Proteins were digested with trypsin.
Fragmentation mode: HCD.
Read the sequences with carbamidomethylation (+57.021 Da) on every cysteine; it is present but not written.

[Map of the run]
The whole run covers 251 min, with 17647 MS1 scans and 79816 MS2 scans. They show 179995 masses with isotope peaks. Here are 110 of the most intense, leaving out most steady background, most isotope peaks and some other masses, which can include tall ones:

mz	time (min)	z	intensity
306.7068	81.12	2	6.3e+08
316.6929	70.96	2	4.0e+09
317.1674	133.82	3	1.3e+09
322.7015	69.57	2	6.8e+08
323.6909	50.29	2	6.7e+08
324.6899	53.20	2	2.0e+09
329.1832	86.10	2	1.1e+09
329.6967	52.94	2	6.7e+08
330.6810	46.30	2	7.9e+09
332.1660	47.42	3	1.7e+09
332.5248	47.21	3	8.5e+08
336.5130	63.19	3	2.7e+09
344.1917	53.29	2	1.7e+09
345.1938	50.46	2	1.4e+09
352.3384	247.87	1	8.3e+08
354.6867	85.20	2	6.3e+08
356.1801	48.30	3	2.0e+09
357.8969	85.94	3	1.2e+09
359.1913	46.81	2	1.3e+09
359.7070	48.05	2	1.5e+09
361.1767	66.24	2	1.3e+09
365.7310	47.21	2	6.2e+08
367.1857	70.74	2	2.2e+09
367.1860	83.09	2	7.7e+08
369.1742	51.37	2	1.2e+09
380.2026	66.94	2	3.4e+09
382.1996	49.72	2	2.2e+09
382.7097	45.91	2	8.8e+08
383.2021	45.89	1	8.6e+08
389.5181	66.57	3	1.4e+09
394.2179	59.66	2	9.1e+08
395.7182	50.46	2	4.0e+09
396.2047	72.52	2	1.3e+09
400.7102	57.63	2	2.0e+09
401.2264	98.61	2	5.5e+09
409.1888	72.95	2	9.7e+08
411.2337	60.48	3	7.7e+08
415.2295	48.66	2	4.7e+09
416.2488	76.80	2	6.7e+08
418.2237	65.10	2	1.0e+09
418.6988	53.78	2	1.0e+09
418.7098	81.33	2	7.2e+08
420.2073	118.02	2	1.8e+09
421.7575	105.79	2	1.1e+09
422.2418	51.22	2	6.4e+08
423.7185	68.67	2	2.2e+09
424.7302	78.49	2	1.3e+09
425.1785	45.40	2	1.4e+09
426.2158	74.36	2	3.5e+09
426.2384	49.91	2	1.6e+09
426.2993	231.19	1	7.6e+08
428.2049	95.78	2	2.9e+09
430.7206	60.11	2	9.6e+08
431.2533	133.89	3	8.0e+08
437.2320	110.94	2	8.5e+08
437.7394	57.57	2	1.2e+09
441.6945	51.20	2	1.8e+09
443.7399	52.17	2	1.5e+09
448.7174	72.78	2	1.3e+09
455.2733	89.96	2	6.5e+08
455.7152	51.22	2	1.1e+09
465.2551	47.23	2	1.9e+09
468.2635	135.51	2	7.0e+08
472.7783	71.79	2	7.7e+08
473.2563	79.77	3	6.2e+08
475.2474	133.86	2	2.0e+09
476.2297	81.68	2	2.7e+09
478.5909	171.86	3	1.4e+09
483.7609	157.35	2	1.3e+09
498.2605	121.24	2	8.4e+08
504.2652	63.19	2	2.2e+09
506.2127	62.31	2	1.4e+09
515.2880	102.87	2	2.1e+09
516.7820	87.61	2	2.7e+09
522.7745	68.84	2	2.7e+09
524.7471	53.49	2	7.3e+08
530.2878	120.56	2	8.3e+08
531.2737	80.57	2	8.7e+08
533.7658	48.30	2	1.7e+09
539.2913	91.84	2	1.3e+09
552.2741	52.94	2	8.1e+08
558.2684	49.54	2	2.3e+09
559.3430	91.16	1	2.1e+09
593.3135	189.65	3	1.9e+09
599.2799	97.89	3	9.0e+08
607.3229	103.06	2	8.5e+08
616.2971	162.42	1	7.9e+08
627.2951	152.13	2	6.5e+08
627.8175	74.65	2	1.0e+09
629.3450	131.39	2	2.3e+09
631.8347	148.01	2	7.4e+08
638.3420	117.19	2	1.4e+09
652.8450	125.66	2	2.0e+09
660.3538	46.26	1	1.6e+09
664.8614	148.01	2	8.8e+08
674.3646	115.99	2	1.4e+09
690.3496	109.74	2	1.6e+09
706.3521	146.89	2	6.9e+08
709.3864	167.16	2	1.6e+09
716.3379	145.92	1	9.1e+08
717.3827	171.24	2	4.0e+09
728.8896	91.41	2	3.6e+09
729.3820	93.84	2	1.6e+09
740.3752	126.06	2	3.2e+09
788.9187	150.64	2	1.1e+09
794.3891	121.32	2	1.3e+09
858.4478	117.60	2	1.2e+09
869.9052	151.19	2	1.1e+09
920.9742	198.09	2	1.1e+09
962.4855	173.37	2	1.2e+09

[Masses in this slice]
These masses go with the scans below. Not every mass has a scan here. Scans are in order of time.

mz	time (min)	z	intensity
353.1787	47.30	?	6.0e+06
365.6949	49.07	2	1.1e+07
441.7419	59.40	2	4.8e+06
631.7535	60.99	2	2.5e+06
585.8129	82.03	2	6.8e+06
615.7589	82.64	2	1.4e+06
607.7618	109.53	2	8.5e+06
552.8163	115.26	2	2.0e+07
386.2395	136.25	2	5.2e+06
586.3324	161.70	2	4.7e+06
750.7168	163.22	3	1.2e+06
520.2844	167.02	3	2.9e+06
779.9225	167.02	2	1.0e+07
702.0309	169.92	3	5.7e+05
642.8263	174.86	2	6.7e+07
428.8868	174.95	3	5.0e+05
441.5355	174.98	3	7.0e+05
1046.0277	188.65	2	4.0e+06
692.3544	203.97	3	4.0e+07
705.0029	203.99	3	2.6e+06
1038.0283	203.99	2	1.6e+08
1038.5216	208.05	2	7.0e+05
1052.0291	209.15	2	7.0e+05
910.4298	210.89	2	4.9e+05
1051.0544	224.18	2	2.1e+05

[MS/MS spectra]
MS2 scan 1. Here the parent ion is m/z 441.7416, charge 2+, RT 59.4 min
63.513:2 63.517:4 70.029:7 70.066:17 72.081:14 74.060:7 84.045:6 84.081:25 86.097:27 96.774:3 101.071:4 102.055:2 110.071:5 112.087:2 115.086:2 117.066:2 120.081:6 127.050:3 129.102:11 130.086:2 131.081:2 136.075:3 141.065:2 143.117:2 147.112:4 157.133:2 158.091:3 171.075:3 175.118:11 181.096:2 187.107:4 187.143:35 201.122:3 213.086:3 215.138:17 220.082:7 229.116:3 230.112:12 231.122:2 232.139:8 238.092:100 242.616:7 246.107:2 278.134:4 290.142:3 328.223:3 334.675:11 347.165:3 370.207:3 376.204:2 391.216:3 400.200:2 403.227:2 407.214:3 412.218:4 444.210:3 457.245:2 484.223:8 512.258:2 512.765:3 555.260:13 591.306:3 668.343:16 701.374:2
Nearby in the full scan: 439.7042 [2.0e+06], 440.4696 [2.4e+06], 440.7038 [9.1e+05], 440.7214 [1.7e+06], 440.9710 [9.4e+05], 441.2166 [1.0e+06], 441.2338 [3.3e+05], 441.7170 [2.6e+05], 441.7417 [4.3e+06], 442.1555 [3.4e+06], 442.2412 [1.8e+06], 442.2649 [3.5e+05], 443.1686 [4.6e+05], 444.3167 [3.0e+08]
Peak labels:
175.12 → y1
232.14 → y2
347.17 → y3
484.22 → y4
242.62 → y4++
555.26 → y5
278.13 → y5++
668.34 → y6
334.68 → y6++
391.22 → y7++
215.14 → b2
328.22 → b3
158.09 → y1-NH3
74.06 → a1
187.14 → a2
86.10 → immonium L/I
110.07 → immonium H
112.09 → immonium R-NH3
Possible sequences:
  TLLAHDGR 0.99

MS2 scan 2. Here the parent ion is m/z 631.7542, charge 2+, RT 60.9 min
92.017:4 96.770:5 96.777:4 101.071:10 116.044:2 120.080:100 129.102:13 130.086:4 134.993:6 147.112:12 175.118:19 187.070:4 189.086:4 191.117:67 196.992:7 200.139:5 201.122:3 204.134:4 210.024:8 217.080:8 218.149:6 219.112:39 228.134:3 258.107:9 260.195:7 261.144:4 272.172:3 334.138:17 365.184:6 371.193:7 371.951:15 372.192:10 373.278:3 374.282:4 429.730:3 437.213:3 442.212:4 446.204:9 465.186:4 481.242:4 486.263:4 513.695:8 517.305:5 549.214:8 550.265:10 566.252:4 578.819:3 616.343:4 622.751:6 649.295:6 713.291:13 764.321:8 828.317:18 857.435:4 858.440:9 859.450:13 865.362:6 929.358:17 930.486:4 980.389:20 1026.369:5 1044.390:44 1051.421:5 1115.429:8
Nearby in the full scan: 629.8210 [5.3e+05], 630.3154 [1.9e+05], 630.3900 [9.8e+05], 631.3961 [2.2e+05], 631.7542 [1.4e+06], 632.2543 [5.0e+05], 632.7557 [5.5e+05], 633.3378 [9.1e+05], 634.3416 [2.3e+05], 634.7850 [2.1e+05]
Peak labels:
147.11 → y1
218.15 → y2
365.18 → y3
550.27 → y5
713.29 → y6
828.32 → y7
929.36 → y8
465.19 → y8++
1044.39 → y9
1115.43 → y10
219.11 → b2
334.14 → b3
129.10 → y1-H2O
130.09 → y1-NH3
200.14 → y2-H2O
201.12 → y2-NH3
486.26 → y5-CH4SO
649.30 → y6-CH4SO
764.32 → y7-CH4SO
865.36 → y8-CH4SO
980.39 → y9-CH4SO
513.70 → y9-H2O++
549.21 → y10-H2O++
191.12 → a2
622.75 → p-H2O++
187.07 → int(AD)
189.09 → int(DT-CO)
217.08 → int(DT)
101.07 → immonium Q
120.08 → immonium F
Possible sequences:
  FADTDM[+31.9898]GQM[+15.9949]AK 0.90

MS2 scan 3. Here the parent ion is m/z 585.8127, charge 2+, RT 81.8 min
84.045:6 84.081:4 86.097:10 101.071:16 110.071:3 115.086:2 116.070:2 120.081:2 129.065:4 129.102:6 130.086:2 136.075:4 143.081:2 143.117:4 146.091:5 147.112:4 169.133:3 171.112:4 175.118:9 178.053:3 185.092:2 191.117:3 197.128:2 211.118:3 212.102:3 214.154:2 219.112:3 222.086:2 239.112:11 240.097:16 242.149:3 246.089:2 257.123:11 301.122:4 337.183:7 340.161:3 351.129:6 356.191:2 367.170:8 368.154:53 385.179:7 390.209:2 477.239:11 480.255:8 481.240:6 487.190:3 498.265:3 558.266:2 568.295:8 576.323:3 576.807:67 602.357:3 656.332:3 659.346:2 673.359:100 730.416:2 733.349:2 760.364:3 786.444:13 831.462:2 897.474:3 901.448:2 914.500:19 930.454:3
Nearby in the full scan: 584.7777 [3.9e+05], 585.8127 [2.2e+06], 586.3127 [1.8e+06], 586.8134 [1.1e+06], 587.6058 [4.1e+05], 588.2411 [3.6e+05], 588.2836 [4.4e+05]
Peak labels:
175.12 → y1
390.21 → y3
477.24 → y4
673.36 → y6
337.18 → y6++
786.44 → y7
914.50 → y8
257.12 → b2
385.18 → b3
498.27 → b4
656.33 → y6-NH3
897.47 → y8-NH3
239.11 → b2-H2O
240.10 → b2-NH3
367.17 → b3-H2O
368.15 → b3-NH3
480.26 → b4-H2O
481.24 → b4-NH3
101.07 → a1
576.81 → p-H2O++
169.13 → int(PV-CO)
197.13 → int(PV)
214.15 → int(QL-CO)
242.15 → int(QL)
84.05 → immonium Q-NH3
86.10 → immonium L/I
Possible sequences:
  QQQLPVSTNR 0.99

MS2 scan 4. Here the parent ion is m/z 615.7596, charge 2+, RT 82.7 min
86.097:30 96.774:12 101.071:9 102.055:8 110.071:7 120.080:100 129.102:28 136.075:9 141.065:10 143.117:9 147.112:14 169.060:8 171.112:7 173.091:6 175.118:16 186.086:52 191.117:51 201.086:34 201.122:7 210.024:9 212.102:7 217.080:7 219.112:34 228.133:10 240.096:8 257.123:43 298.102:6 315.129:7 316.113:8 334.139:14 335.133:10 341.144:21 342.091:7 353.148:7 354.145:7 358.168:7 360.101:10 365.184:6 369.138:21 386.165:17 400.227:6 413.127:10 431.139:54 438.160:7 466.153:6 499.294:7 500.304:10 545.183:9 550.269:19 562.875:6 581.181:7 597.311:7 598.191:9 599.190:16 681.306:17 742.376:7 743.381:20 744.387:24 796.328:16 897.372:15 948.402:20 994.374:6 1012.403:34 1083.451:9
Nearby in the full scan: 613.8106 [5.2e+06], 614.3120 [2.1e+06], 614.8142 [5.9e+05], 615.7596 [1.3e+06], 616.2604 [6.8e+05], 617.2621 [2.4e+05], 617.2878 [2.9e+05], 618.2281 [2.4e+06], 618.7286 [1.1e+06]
Against scan 2, this peptide measures about 31.99 Da lighter. The peaks in common include that scan's b2, b3, y1, y3 and y5. Shifted by that mass: scan 2's y6 to 681.31, y7 to 796.33, y8 to 897.37, y9 to 1012.40, y10 to 1083.45.
Peak labels:
147.11 → y1
365.18 → y3
550.27 → y5
681.31 → y6
796.33 → y7
897.37 → y8
1012.40 → y9
1083.45 → y10
219.11 → b2
334.14 → b3
129.10 → y1-H2O
201.12 → y2-NH3
948.40 → y9-CH4SO
191.12 → a2
101.07 → immonium Q
120.08 → immonium F
Possible sequences:
  FADTDMGQM[+15.9949]AK 0.99

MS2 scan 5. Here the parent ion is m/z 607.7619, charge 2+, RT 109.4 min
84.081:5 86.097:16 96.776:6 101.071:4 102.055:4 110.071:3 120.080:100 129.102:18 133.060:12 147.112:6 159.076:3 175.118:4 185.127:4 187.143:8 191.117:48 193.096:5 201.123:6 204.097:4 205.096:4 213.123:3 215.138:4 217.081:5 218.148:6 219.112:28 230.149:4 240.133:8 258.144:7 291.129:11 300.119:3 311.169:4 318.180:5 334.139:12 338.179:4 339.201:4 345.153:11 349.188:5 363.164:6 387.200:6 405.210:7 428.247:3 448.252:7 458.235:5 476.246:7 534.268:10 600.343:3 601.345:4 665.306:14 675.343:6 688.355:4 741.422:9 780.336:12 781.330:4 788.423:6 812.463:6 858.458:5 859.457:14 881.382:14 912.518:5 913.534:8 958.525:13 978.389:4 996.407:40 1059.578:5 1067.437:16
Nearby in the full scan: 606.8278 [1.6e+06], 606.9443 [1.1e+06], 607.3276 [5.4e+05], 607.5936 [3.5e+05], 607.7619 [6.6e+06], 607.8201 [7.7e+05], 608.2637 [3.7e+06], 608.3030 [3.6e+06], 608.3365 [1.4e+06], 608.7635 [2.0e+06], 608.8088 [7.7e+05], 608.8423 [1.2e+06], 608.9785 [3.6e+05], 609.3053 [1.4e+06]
Against scan 4, this peptide measures about 16.00 Da lighter. The peaks in common include that scan's b2, b3 and y1. Shifted by that mass: scan 4's y3 to 349.19, y5 to 534.27, y6 to 665.31, y7 to 780.34, y8 to 881.38.
Peak labels:
147.11 → y1
218.15 → y2
349.19 → y3
534.27 → y5
665.31 → y6
780.34 → y7
881.38 → y8
996.41 → y9
1067.44 → y10
219.11 → b2
334.14 → b3
129.10 → y1-H2O
201.12 → y2-NH3
978.39 → y9-H2O
191.12 → a2
217.08 → int(DT)
84.08 → immonium K-NH3
101.07 → immonium Q
120.08 → immonium F
Possible sequences:
  FADTDMGQMAK 0.99

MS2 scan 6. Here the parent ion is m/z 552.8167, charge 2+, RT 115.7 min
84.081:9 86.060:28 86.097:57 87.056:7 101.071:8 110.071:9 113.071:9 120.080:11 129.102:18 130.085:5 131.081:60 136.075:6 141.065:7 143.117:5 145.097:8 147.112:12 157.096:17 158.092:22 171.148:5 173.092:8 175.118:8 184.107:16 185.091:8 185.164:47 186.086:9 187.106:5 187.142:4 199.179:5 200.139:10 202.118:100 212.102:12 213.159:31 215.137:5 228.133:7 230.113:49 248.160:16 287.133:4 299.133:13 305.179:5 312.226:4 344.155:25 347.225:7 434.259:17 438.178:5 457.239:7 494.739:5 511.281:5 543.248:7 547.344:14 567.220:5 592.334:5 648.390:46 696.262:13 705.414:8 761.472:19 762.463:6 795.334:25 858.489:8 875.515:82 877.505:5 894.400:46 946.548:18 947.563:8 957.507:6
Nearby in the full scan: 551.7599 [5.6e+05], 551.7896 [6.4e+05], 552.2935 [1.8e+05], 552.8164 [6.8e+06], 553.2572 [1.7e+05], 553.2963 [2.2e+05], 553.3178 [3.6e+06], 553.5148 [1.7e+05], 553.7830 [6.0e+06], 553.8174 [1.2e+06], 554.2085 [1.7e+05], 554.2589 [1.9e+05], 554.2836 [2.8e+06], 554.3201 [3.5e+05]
Peak labels: -
Possible sequences: no confident match

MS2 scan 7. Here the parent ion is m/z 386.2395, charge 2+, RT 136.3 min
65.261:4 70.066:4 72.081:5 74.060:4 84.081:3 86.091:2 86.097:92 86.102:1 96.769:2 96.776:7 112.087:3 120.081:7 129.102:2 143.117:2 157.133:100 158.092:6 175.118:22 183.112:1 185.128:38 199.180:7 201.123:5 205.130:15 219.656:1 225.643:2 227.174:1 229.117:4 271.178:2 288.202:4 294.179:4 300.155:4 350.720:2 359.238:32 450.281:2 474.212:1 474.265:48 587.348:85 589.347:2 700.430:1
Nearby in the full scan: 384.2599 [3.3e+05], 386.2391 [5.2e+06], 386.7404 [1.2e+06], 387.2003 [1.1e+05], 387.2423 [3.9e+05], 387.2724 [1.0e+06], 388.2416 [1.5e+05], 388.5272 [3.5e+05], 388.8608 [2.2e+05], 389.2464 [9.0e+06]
Peak labels:
175.12 → y1
288.20 → y2
359.24 → y3
474.27 → y4
587.35 → y5
294.18 → y5++
700.43 → y6
350.72 → y6++
185.13 → b2
158.09 → y1-NH3
271.18 → y2-NH3
157.13 → a2
199.18 → int(LL-CO)
201.12 → int(LD-CO)
227.17 → int(LL)
229.12 → int(LD)
300.16 → int(LDA)
86.10 → immonium L/I
112.09 → immonium R-NH3
Possible sequences:
  ALLDAIR 0.99

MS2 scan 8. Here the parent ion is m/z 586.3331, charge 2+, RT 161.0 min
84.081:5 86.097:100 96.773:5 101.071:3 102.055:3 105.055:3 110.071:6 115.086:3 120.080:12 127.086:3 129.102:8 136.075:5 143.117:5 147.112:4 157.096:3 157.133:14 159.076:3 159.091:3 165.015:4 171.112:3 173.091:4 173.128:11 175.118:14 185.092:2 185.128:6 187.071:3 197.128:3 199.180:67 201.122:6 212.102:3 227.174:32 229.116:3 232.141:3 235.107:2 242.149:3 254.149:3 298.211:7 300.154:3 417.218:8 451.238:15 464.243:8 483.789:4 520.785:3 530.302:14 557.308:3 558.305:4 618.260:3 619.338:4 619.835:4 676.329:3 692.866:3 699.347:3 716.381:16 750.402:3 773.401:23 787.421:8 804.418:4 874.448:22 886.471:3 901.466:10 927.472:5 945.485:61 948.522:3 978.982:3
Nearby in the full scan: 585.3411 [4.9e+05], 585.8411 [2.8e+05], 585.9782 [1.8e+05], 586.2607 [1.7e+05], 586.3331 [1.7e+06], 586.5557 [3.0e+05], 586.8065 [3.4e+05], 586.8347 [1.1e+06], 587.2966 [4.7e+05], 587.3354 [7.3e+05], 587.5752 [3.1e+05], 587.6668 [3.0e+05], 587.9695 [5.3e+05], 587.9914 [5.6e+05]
Peak labels:
175.12 → y1
232.14 → y2
417.22 → y4
530.30 → y5
716.38 → y6
773.40 → y7
874.45 → y8
945.49 → y9
227.17 → b2
298.21 → b3
927.47 → y9-H2O
464.24 → y9-H2O++
520.79 → y10-H2O++
199.18 → a2
157.13 → int(IA-CO)
159.08 → int(TG)
173.09 → int(AT)
185.13 → int(IA)
86.10 → immonium L/I
159.09 → immonium W
Possible sequences:
  LIATGWINAGR 0.99

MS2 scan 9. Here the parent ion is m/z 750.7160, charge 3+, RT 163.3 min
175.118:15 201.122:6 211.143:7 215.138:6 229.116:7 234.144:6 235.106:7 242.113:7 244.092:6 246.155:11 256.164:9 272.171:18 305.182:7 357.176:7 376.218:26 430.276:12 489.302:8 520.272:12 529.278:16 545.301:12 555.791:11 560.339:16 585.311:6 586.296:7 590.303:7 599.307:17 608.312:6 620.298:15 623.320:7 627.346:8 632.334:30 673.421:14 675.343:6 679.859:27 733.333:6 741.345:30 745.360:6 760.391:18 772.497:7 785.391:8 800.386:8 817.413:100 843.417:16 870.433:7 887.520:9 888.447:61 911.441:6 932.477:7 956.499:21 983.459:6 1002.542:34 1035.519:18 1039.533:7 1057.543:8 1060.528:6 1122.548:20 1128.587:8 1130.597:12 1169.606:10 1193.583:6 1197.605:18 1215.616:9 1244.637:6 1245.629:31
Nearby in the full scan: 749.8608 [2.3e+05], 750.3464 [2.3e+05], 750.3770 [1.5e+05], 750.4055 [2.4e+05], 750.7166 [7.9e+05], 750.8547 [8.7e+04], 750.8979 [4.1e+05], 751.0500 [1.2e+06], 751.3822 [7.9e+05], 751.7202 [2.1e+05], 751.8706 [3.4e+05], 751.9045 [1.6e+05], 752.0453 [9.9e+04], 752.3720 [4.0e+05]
Peak labels:
175.12 → y1
246.16 → y2
430.28 → y4
545.30 → y5
632.33 → y6
760.39 → y7
817.41 → y8
888.45 → y9
1035.52 → y10
1122.55 → y11
1193.58 → y12
627.35 → b5
843.42 → b7
956.50 → b8
1057.54 → b9
529.28 → b9++
1128.59 → b10
1215.62 → b11
608.31 → b11++
800.39 → y8-NH3
870.43 → y9-H2O
1039.53 → b9-H2O
520.27 → b9-H2O++
555.79 → b10-H2O++
1197.61 → b11-H2O
599.31 → b11-H2O++
215.14 → int(LT)
235.11 → int(SF)
256.16 → int(AIA)
Possible sequences:
  KQQLESELTASFAGQSDAIAR 0.99

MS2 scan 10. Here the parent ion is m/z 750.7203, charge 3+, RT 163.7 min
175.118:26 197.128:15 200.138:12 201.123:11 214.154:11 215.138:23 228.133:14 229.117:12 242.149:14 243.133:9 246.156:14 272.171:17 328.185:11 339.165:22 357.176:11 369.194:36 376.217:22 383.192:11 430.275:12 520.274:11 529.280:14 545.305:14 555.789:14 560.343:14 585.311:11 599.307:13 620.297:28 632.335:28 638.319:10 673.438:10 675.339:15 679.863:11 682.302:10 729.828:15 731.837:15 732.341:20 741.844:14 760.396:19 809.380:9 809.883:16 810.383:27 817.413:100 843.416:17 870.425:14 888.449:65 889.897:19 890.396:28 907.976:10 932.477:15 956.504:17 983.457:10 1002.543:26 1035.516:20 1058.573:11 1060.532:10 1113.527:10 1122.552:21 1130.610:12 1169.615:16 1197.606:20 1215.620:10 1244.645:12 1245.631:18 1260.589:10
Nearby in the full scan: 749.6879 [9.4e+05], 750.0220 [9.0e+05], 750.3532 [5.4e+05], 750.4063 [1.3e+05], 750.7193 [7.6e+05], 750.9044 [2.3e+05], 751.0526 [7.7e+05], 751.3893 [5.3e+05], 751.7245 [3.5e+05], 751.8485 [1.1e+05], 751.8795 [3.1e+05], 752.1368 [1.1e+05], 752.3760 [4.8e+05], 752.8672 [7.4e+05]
The same precursor as scan 9 and at about the same time. Recurring here: scan 9's y4, y5, y6, y7, y8, y9, y10 and y11.
Peak labels:
175.12 → y1
246.16 → y2
430.28 → y4
545.31 → y5
632.34 → y6
760.40 → y7
817.41 → y8
888.45 → y9
1035.52 → y10
1122.55 → y11
843.42 → b7
956.50 → b8
529.28 → b9++
1215.62 → b11
520.27 → b9-H2O++
555.79 → b10-H2O++
1197.61 → b11-H2O
599.31 → b11-H2O++
Possible sequences:
  KQQLESELTASFAGQSDAIAR 0.90

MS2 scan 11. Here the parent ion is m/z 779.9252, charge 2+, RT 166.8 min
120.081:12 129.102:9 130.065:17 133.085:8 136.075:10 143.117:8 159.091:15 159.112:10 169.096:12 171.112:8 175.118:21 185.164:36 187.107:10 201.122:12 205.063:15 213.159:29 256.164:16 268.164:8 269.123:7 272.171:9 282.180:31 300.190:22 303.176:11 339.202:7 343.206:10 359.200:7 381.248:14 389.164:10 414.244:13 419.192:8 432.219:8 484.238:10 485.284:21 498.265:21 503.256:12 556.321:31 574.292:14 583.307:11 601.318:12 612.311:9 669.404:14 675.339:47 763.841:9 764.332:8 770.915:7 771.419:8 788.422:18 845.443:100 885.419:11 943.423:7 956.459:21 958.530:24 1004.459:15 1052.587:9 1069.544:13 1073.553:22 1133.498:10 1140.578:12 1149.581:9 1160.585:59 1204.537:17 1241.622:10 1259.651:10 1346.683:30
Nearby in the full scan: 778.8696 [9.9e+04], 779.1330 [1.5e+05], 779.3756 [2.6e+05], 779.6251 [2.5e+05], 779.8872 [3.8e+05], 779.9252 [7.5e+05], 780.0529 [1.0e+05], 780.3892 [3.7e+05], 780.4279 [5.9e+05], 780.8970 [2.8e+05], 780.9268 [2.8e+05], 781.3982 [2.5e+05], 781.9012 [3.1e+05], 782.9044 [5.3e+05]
Peak labels:
175.12 → y1
303.18 → y2
432.22 → y3
503.26 → y4
574.29 → y5
675.34 → y6
788.42 → y7
845.44 → y8
958.53 → y9
1073.55 → y10
1160.59 → y11
1259.65 → y12
1346.68 → y13
213.16 → b2
300.19 → b3
601.32 → b6
771.42 → b8
282.18 → b3-H2O
381.25 → b4-H2O
583.31 → b6-H2O
185.16 → a2
770.92 → p-H2O++
143.12 → int(IG-CO)
159.11 → int(SV-CO)
169.10 → int(SV-H2O)
171.11 → int(IG)
187.11 → int(SV)
201.12 → int(LS)
389.16 → int(SVSD)
Possible sequences:
  VLSVSDIGITAAEQR 0.99

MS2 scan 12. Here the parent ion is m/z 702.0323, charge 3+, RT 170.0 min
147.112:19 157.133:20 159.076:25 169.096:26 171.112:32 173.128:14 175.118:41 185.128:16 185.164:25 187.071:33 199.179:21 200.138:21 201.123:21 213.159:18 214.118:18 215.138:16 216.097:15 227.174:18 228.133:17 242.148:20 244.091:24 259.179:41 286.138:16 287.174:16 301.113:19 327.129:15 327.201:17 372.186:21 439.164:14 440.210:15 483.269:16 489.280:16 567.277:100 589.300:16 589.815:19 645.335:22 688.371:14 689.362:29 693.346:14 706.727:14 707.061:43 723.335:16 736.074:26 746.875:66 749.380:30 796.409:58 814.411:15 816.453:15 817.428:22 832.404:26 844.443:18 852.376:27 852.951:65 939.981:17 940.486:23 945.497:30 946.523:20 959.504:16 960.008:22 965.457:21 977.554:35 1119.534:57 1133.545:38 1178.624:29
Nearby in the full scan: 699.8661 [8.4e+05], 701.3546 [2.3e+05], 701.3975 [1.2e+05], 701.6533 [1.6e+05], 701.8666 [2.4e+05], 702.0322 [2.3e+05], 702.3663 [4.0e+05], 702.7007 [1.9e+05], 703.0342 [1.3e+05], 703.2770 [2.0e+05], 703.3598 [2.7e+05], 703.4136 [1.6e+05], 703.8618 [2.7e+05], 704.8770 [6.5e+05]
Peak labels:
175.12 → y1
977.55 → y8
489.28 → y8++
1178.62 → y11
589.82 → y11++
689.36 → y13++
746.88 → y14++
796.41 → y15++
852.95 → y16++
959.50 → y19++
187.07 → b2
244.09 → b3
301.11 → b4
645.34 → y12-NH3++
844.44 → y16-NH3++
965.46 → b11-H2O
159.08 → a2
216.10 → a3
214.12 → int(GGV)
286.14 → int(VDA)
327.20 → int(GGVL)
960.01 → y19++ iso1
Possible sequences:
  GEGGVLVDAQGGSPVDHLLQR 0.99

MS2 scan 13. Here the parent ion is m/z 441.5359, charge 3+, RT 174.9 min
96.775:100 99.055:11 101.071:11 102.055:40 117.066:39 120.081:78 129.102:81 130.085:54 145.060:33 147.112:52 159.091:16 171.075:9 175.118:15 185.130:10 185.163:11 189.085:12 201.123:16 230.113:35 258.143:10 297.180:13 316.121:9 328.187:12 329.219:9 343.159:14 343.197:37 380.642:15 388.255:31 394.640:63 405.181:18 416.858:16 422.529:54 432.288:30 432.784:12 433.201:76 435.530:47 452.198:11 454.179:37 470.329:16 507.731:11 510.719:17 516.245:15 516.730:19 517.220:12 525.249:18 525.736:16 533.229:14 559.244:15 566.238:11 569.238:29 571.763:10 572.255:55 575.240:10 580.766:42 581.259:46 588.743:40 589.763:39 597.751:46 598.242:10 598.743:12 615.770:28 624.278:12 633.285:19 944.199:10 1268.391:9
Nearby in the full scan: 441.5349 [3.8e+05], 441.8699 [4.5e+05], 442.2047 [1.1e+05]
Peak labels:
147.11 → y1
388.26 → y3
525.25 → y8++
633.29 → y10++
422.53 → y10+++
145.06 → b2
129.10 → y1-H2O
130.09 → y1-NH3
258.14 → y2-NH3
516.25 → y8-H2O++
580.77 → y9-H2O++
581.26 → y9-NH3++
624.28 → y10-H2O++
117.07 → a2
435.53 → p-H2O+++
101.07 → immonium Q
102.06 → immonium E
120.08 → immonium F
Possible sequences:
  GSEFTVEFLQK and a calcium ion in place of two protons (+37.947 Da), position not fixed by the fragments 0.90

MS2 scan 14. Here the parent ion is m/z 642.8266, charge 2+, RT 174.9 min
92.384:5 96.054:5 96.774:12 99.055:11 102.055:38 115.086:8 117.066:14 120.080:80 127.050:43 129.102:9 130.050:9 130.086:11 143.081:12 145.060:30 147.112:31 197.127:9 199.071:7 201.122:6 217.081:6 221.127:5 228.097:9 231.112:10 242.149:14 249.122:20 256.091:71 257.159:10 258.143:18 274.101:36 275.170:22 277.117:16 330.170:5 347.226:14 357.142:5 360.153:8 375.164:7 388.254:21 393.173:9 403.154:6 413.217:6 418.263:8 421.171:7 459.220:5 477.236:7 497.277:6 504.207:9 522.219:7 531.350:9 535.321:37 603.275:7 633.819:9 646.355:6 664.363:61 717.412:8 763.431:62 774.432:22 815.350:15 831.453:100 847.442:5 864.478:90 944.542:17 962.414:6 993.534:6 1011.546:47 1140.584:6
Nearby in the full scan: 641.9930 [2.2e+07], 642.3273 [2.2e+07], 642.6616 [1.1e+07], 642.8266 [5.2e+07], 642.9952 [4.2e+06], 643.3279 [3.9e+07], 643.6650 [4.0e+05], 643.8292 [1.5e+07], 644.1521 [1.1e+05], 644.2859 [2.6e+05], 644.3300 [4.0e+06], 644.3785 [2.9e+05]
Relative to scan 13, this peptide measures about 37.95 Da lighter. The peaks in common include scan 13's b2, y1 and y3.
Peak labels:
147.11 → y1
275.17 → y2
388.25 → y3
535.32 → y4
664.36 → y5
763.43 → y6
864.48 → y7
1011.55 → y8
1140.58 → y9
145.06 → b2
274.10 → b3
421.17 → b4
522.22 → b5
129.10 → y1-H2O
130.09 → y1-NH3
257.16 → y2-H2O
258.14 → y2-NH3
646.36 → y5-H2O
993.53 → y8-H2O
127.05 → b2-H2O
256.09 → b3-H2O
504.21 → b5-H2O
603.28 → b6-H2O
117.07 → a2
393.17 → a4
633.82 → p-H2O++
199.07 → int(SE-H2O)
201.12 → int(TV)
217.08 → int(SE)
221.13 → int(FT-CO)
231.11 → int(FT-H2O)
249.12 → int(FT)
277.12 → int(EF)
477.24 → int(EFTV)
102.06 → immonium E
120.08 → immonium F
Possible sequences:
  GSEFTVEFLQK 0.99
Apparently also in the isolation window: AAVSADSSGSFIGGGELASLK (3+, m/z 641.99): b2 143.08, b3 242.15, y3 347.23, y4 418.26, y5 531.35, y7 717.41, y8 774.43, y9 831.45, y10 944.54

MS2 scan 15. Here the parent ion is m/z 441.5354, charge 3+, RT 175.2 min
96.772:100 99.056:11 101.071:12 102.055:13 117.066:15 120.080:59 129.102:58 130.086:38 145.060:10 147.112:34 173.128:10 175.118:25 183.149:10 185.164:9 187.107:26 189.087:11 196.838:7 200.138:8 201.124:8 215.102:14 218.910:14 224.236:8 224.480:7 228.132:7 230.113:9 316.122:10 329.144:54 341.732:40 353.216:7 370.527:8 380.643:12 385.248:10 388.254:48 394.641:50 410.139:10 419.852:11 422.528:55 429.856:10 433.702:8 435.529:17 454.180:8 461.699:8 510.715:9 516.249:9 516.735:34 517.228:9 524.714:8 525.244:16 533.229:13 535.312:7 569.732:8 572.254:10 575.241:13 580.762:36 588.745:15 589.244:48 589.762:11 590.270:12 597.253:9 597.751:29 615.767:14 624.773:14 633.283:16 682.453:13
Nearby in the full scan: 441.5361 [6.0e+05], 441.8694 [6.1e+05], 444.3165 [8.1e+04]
The same precursor as scan 13 and at about the same time. Shared peaks include that scan's b2, y1, y3, y8++, y10++ and y10+++.
Peak labels:
147.11 → y1
388.25 → y3
535.31 → y4
525.24 → y8++
589.76 → y9++
633.28 → y10++
422.53 → y10+++
145.06 → b2
129.10 → y1-H2O
130.09 → y1-NH3
516.25 → y8-H2O++
516.74 → y8-NH3++
580.76 → y9-H2O++
624.77 → y10-NH3++
117.07 → a2
435.53 → p-H2O+++
101.07 → immonium Q
102.06 → immonium E
120.08 → immonium F
Possible sequences:
  GSEFTVEFLQK + a calcium ion in place of two protons (+37.947 Da) (site open) 0.90

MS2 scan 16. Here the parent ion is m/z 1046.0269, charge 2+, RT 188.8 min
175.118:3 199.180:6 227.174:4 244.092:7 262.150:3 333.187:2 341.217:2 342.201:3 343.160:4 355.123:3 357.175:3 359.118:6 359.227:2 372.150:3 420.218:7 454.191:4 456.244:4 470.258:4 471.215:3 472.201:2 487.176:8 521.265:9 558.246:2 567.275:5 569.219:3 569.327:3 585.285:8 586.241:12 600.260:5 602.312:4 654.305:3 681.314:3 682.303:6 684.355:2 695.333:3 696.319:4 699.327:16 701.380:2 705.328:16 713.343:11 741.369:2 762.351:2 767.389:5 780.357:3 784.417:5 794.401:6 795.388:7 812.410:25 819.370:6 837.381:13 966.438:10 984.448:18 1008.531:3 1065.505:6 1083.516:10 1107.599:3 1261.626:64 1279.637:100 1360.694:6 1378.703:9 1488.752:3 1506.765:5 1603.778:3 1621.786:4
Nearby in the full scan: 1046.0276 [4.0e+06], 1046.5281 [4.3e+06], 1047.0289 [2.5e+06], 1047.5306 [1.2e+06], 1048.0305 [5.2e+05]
Peak labels:
175.12 → y1
262.15 → y2
333.19 → y3
420.22 → y4
521.27 → y5
780.36 → y7
837.38 → y8
984.45 → y9
1083.52 → y10
1279.64 → y12
1378.70 → y13
1506.77 → y14
1621.79 → y15
227.17 → b2
342.20 → b3
470.26 → b4
585.29 → b5
713.34 → b6
812.41 → b7
1008.53 → b9
1107.60 → b10
705.33 → y6-H2O
762.35 → y7-H2O
819.37 → y8-H2O
966.44 → y9-H2O
1065.51 → y10-H2O
1261.63 → y12-H2O
1360.69 → y13-H2O
1488.75 → y14-H2O
1603.78 → y15-H2O
567.28 → b5-H2O
695.33 → b6-H2O
696.32 → b6-NH3
794.40 → b7-H2O
795.39 → b7-NH3
199.18 → a2
784.42 → a7
244.09 → int(DQ)
343.16 → int(DQV)
357.18 → int(IDQ)
359.12 → int(DQD)
372.15 → int(QDQ)
471.22 → int(QDQV)
472.20 → int(IDQD)
487.18 → int(DQDQ)
Possible sequences:
  LIDQDQVPVVFGGW[+15.9949]TSASR 0.75

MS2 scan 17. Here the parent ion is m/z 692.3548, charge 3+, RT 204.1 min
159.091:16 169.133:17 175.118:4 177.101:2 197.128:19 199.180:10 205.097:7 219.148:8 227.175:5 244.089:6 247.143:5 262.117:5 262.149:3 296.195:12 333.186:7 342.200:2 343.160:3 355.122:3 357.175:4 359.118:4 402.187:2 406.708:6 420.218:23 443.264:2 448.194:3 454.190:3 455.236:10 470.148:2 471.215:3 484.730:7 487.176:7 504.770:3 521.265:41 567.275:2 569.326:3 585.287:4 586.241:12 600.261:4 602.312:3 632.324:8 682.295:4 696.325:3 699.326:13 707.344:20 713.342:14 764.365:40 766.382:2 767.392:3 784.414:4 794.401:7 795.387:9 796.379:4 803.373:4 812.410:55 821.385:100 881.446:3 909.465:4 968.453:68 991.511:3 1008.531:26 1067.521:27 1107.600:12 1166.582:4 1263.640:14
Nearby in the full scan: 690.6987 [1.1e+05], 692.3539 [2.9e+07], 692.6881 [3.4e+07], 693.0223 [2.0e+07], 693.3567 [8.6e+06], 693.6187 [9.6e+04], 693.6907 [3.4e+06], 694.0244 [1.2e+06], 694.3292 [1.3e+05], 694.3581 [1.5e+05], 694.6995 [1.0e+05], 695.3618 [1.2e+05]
Peak labels:
175.12 → y1
262.15 → y2
333.19 → y3
420.22 → y4
521.27 → y5
707.34 → y6
764.37 → y7
821.39 → y8
968.45 → y9
484.73 → y9++
1067.52 → y10
1166.58 → y11
1263.64 → y12
632.32 → y12++
227.18 → b2
342.20 → b3
585.29 → b5
713.34 → b6
812.41 → b7
909.47 → b8
1008.53 → b9
1107.60 → b10
803.37 → y8-H2O
402.19 → y8-H2O++
567.28 → b5-H2O
794.40 → b7-H2O
795.39 → b7-NH3
991.51 → b9-NH3
199.18 → a2
784.41 → a7
169.13 → int(VP-CO)
177.10 → int(FG-CO)
197.13 → int(VP)
205.10 → int(FG)
219.15 → int(VF-CO)
247.14 → int(VF)
262.12 → int(FGG)
296.20 → int(VPV)
343.16 → int(DQV)
357.18 → int(IDQ)
359.12 → int(DQD)
443.26 → int(PVVF)
448.19 → int(FGGW)
471.22 → int(QDQV)
487.18 → int(DQDQ)
159.09 → immonium W
Possible sequences:
  LIDQDQVPVVFGGWTSASR 0.99

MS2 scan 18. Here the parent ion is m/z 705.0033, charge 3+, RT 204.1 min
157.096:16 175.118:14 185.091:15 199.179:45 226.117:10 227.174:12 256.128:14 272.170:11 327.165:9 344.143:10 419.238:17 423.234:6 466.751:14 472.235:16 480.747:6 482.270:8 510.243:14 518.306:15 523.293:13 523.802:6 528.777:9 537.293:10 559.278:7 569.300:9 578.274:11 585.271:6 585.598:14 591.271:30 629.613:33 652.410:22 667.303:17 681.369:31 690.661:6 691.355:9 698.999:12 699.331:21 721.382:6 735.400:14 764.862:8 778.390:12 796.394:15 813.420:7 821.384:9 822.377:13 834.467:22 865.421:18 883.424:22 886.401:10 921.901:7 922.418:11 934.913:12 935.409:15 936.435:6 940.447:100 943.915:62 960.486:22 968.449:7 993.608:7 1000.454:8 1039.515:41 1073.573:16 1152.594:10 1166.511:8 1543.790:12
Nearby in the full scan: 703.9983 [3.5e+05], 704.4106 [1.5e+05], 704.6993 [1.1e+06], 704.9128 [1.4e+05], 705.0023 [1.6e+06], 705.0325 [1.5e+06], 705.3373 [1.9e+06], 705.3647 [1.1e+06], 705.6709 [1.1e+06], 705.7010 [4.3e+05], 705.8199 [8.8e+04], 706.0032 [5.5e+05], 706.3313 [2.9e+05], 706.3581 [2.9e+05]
Peak labels:
175.12 → y1
821.38 → y8
968.45 → y9
822.38 → y15++
886.40 → y16++
591.27 → y16+++
943.92 → y17++
629.61 → y17+++
1000.45 → y18++
667.30 → y18+++
227.17 → b2
934.91 → y17-H2O++
935.41 → y17-NH3++
199.18 → a2
699.00 → p-H2O+++
699.33 → p-NH3+++
Possible sequences:
  LIDQDQVPVVFGGWTSASR and a calcium ion in place of two protons (+37.947 Da), position not fixed by the fragments 0.40

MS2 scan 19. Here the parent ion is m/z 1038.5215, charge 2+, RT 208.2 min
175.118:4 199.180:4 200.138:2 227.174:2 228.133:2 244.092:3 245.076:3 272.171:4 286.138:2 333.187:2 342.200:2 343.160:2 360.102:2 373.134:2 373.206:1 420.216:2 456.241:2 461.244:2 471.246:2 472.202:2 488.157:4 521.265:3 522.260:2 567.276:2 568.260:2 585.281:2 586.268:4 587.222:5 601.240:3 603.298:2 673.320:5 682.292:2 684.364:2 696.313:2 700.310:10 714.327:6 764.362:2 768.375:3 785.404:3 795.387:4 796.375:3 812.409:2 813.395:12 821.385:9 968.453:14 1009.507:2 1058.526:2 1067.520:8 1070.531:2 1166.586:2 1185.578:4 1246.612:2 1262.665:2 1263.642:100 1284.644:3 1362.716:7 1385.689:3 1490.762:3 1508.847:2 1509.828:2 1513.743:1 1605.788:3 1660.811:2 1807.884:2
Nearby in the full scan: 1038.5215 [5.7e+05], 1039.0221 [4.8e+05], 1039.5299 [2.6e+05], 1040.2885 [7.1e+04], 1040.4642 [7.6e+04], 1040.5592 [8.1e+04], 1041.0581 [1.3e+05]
Relative to scan 17, this peptide measures about 0.99 Da heavier. Recurring here: that scan's y4, y5, y7, y8, y9, y10, y11 and y12. Moved by the same mass: scan 17's b5 to 586.27, b6 to 714.33, b7 to 813.40, b9 to 1009.51.
Peak labels:
175.12 → y1
333.19 → y3
420.22 → y4
521.27 → y5
764.36 → y7
821.39 → y8
968.45 → y9
1067.52 → y10
1166.59 → y11
1263.64 → y12
1362.72 → y13
1490.76 → y14
1605.79 → y15
227.17 → b2
342.20 → b3
471.25 → b4
586.27 → b5
714.33 → b6
813.40 → b7
1009.51 → b9
1246.61 → y12-NH3
568.26 → b5-H2O
696.31 → b6-H2O
795.39 → b7-H2O
796.38 → b7-NH3
199.18 → a2
785.40 → a7
200.14 → int(QV-CO)
228.13 → int(QV)
244.09 → int(DQ)
245.08 → int(DQ[+0.9840])
343.16 → int(DQV)
360.10 → int(DQ[+0.9840]D)
373.13 → int(Q[+0.9840]DQ)
472.20 → int(Q[+0.9840]DQV)
488.16 → int(DQ[+0.9840]DQ)
Possible sequences:
  LIDQ[+0.9840]DQVPVVFGGWTSASR 0.99

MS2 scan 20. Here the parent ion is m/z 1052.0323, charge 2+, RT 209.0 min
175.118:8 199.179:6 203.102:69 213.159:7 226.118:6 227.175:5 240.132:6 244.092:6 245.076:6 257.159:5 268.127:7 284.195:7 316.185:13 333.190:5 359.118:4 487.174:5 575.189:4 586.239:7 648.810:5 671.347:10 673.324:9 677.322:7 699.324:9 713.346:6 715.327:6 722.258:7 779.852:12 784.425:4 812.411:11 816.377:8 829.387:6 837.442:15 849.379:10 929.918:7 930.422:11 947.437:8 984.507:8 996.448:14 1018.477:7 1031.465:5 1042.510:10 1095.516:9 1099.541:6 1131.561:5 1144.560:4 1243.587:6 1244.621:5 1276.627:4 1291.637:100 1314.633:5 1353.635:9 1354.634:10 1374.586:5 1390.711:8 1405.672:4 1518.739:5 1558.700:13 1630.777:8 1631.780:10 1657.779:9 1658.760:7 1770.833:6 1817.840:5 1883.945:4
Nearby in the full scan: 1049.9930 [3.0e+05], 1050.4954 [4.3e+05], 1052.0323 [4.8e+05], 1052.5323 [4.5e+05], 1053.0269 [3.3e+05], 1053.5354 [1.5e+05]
Peak labels:
175.12 → y1
333.19 → y3
849.38 → y8
996.45 → y9
1095.52 → y10
1291.64 → y12
1390.71 → y13
227.18 → b2
713.35 → b6
812.41 → b7
930.42 → y17-NH3++
199.18 → a2
359.12 → int(DQD)
487.17 → int(DQDQ)
Possible sequences:
  LIDQDQVPVVFGGWTS[+27.9949]ASR 0.25
  LIDQDQVPVVFGGWT[+27.9949]SASR 0.10
  LIDQDQVPVVFGGWTSAS[+27.9949]R 0.05
These differ only in where the modification sits.

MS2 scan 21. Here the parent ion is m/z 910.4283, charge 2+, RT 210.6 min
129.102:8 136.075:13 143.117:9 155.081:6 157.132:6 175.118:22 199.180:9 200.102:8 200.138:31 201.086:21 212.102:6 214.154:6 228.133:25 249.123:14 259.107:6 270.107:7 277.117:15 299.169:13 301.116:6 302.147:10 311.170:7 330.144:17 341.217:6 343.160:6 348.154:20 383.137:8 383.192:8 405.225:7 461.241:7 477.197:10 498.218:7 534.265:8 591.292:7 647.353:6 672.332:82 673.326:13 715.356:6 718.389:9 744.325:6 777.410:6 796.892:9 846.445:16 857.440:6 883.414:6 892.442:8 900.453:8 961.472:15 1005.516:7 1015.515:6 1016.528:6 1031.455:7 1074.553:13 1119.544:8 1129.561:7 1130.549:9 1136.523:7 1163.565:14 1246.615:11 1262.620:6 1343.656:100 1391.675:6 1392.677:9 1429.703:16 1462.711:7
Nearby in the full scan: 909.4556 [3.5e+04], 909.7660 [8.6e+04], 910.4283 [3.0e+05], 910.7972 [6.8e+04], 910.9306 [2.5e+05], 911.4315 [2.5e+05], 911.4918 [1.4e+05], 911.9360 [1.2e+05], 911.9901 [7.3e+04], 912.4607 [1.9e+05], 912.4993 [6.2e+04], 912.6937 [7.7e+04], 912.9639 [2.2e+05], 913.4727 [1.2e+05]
Peak labels:
175.12 → y1
405.23 → y3
534.27 → y4
647.35 → y5
718.39 → y6
846.45 → y7
961.47 → y8
1074.55 → y9
1246.62 → y11
1343.66 → y12
672.33 → y12++
277.12 → b2
348.15 → b3
477.20 → b4
259.11 → b2-H2O
330.14 → b3-H2O
249.12 → a2
155.08 → int(PG)
200.10 → int(QA)
201.09 → int(AE)
270.11 → int(PGD)
383.19 → int(PGDL)
498.22 → int(PGDLD)
Possible sequences:
  EFAEPGDLDQALEMVR 0.99

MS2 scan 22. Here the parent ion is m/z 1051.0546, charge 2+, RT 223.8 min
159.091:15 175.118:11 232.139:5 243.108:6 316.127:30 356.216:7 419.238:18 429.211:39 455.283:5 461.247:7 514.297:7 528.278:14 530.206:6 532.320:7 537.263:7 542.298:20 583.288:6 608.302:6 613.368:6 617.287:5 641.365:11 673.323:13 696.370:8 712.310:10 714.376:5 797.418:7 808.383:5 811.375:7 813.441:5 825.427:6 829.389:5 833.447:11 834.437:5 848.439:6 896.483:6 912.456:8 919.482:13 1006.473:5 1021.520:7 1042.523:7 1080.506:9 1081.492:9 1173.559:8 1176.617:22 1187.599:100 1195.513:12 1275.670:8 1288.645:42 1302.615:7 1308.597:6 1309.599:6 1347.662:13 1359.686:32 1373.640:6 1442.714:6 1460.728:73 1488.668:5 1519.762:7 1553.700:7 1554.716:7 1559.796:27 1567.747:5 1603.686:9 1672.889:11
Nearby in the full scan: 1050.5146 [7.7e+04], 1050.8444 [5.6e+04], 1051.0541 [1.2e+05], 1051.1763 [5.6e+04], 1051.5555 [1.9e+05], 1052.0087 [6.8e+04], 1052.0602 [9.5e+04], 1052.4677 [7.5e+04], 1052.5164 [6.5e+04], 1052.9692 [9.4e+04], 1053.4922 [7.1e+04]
Peak labels:
175.12 → y1
419.24 → y3
532.32 → y4
833.45 → y7
1187.60 → y11
1288.65 → y12
1359.69 → y13
1460.73 → y14
1559.80 → y15
1672.89 → y16
316.13 → b2
429.21 → b3
542.30 → b4
641.37 → b5
813.44 → b7
537.26 → y10-NH3++
1442.71 → y14-H2O
896.48 → b8-H2O
514.30 → a4
613.37 → a5
1042.52 → p-NH3++
356.22 → int(ELL)
455.28 → int(ELLV)
159.09 → immonium W
Possible sequences:
  WELLVTATPAADATEIPFR 0.99

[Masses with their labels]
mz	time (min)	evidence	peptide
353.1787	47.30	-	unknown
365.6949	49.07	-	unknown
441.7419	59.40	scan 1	TLLAHDGR
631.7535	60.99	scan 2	FADTDM[+31.9898]GQM[+15.9949]AK
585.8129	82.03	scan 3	QQQLPVSTNR
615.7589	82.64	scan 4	FADTDMGQM[+15.9949]AK
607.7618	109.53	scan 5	FADTDMGQMAK
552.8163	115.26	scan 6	unknown
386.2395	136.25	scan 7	ALLDAIR
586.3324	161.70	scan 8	LIATGWINAGR
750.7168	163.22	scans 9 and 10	KQQLESELTASFAGQSDAIAR
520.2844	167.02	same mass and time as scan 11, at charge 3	VLSVSDIGITAAEQR
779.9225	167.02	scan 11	VLSVSDIGITAAEQR
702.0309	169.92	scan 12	GEGGVLVDAQGGSPVDHLLQR
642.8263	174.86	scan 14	GSEFTVEFLQK
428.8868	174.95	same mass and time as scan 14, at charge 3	GSEFTVEFLQK
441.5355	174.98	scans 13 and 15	GSEFTVEFLQK plus a calcium ion in place of two protons (+37.947 Da), site not determined
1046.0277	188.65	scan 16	LIDQDQVPVVFGGW[+15.9949]TSASR (uncertain)
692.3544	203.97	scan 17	LIDQDQVPVVFGGWTSASR
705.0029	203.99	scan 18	LIDQDQVPVVFGGWTSASR and a calcium ion in place of two protons (+37.947 Da), position not fixed by the fragments (only a guess)
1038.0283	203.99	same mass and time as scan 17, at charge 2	LIDQDQVPVVFGGWTSASR
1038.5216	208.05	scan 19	LIDQ[+0.9840]DQVPVVFGGWTSASR
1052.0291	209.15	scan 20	LIDQDQVPVVFGGWTS[+27.9949]ASR (only a guess)
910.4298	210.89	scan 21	EFAEPGDLDQALEMVR
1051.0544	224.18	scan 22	WELLVTATPAADATEIPFR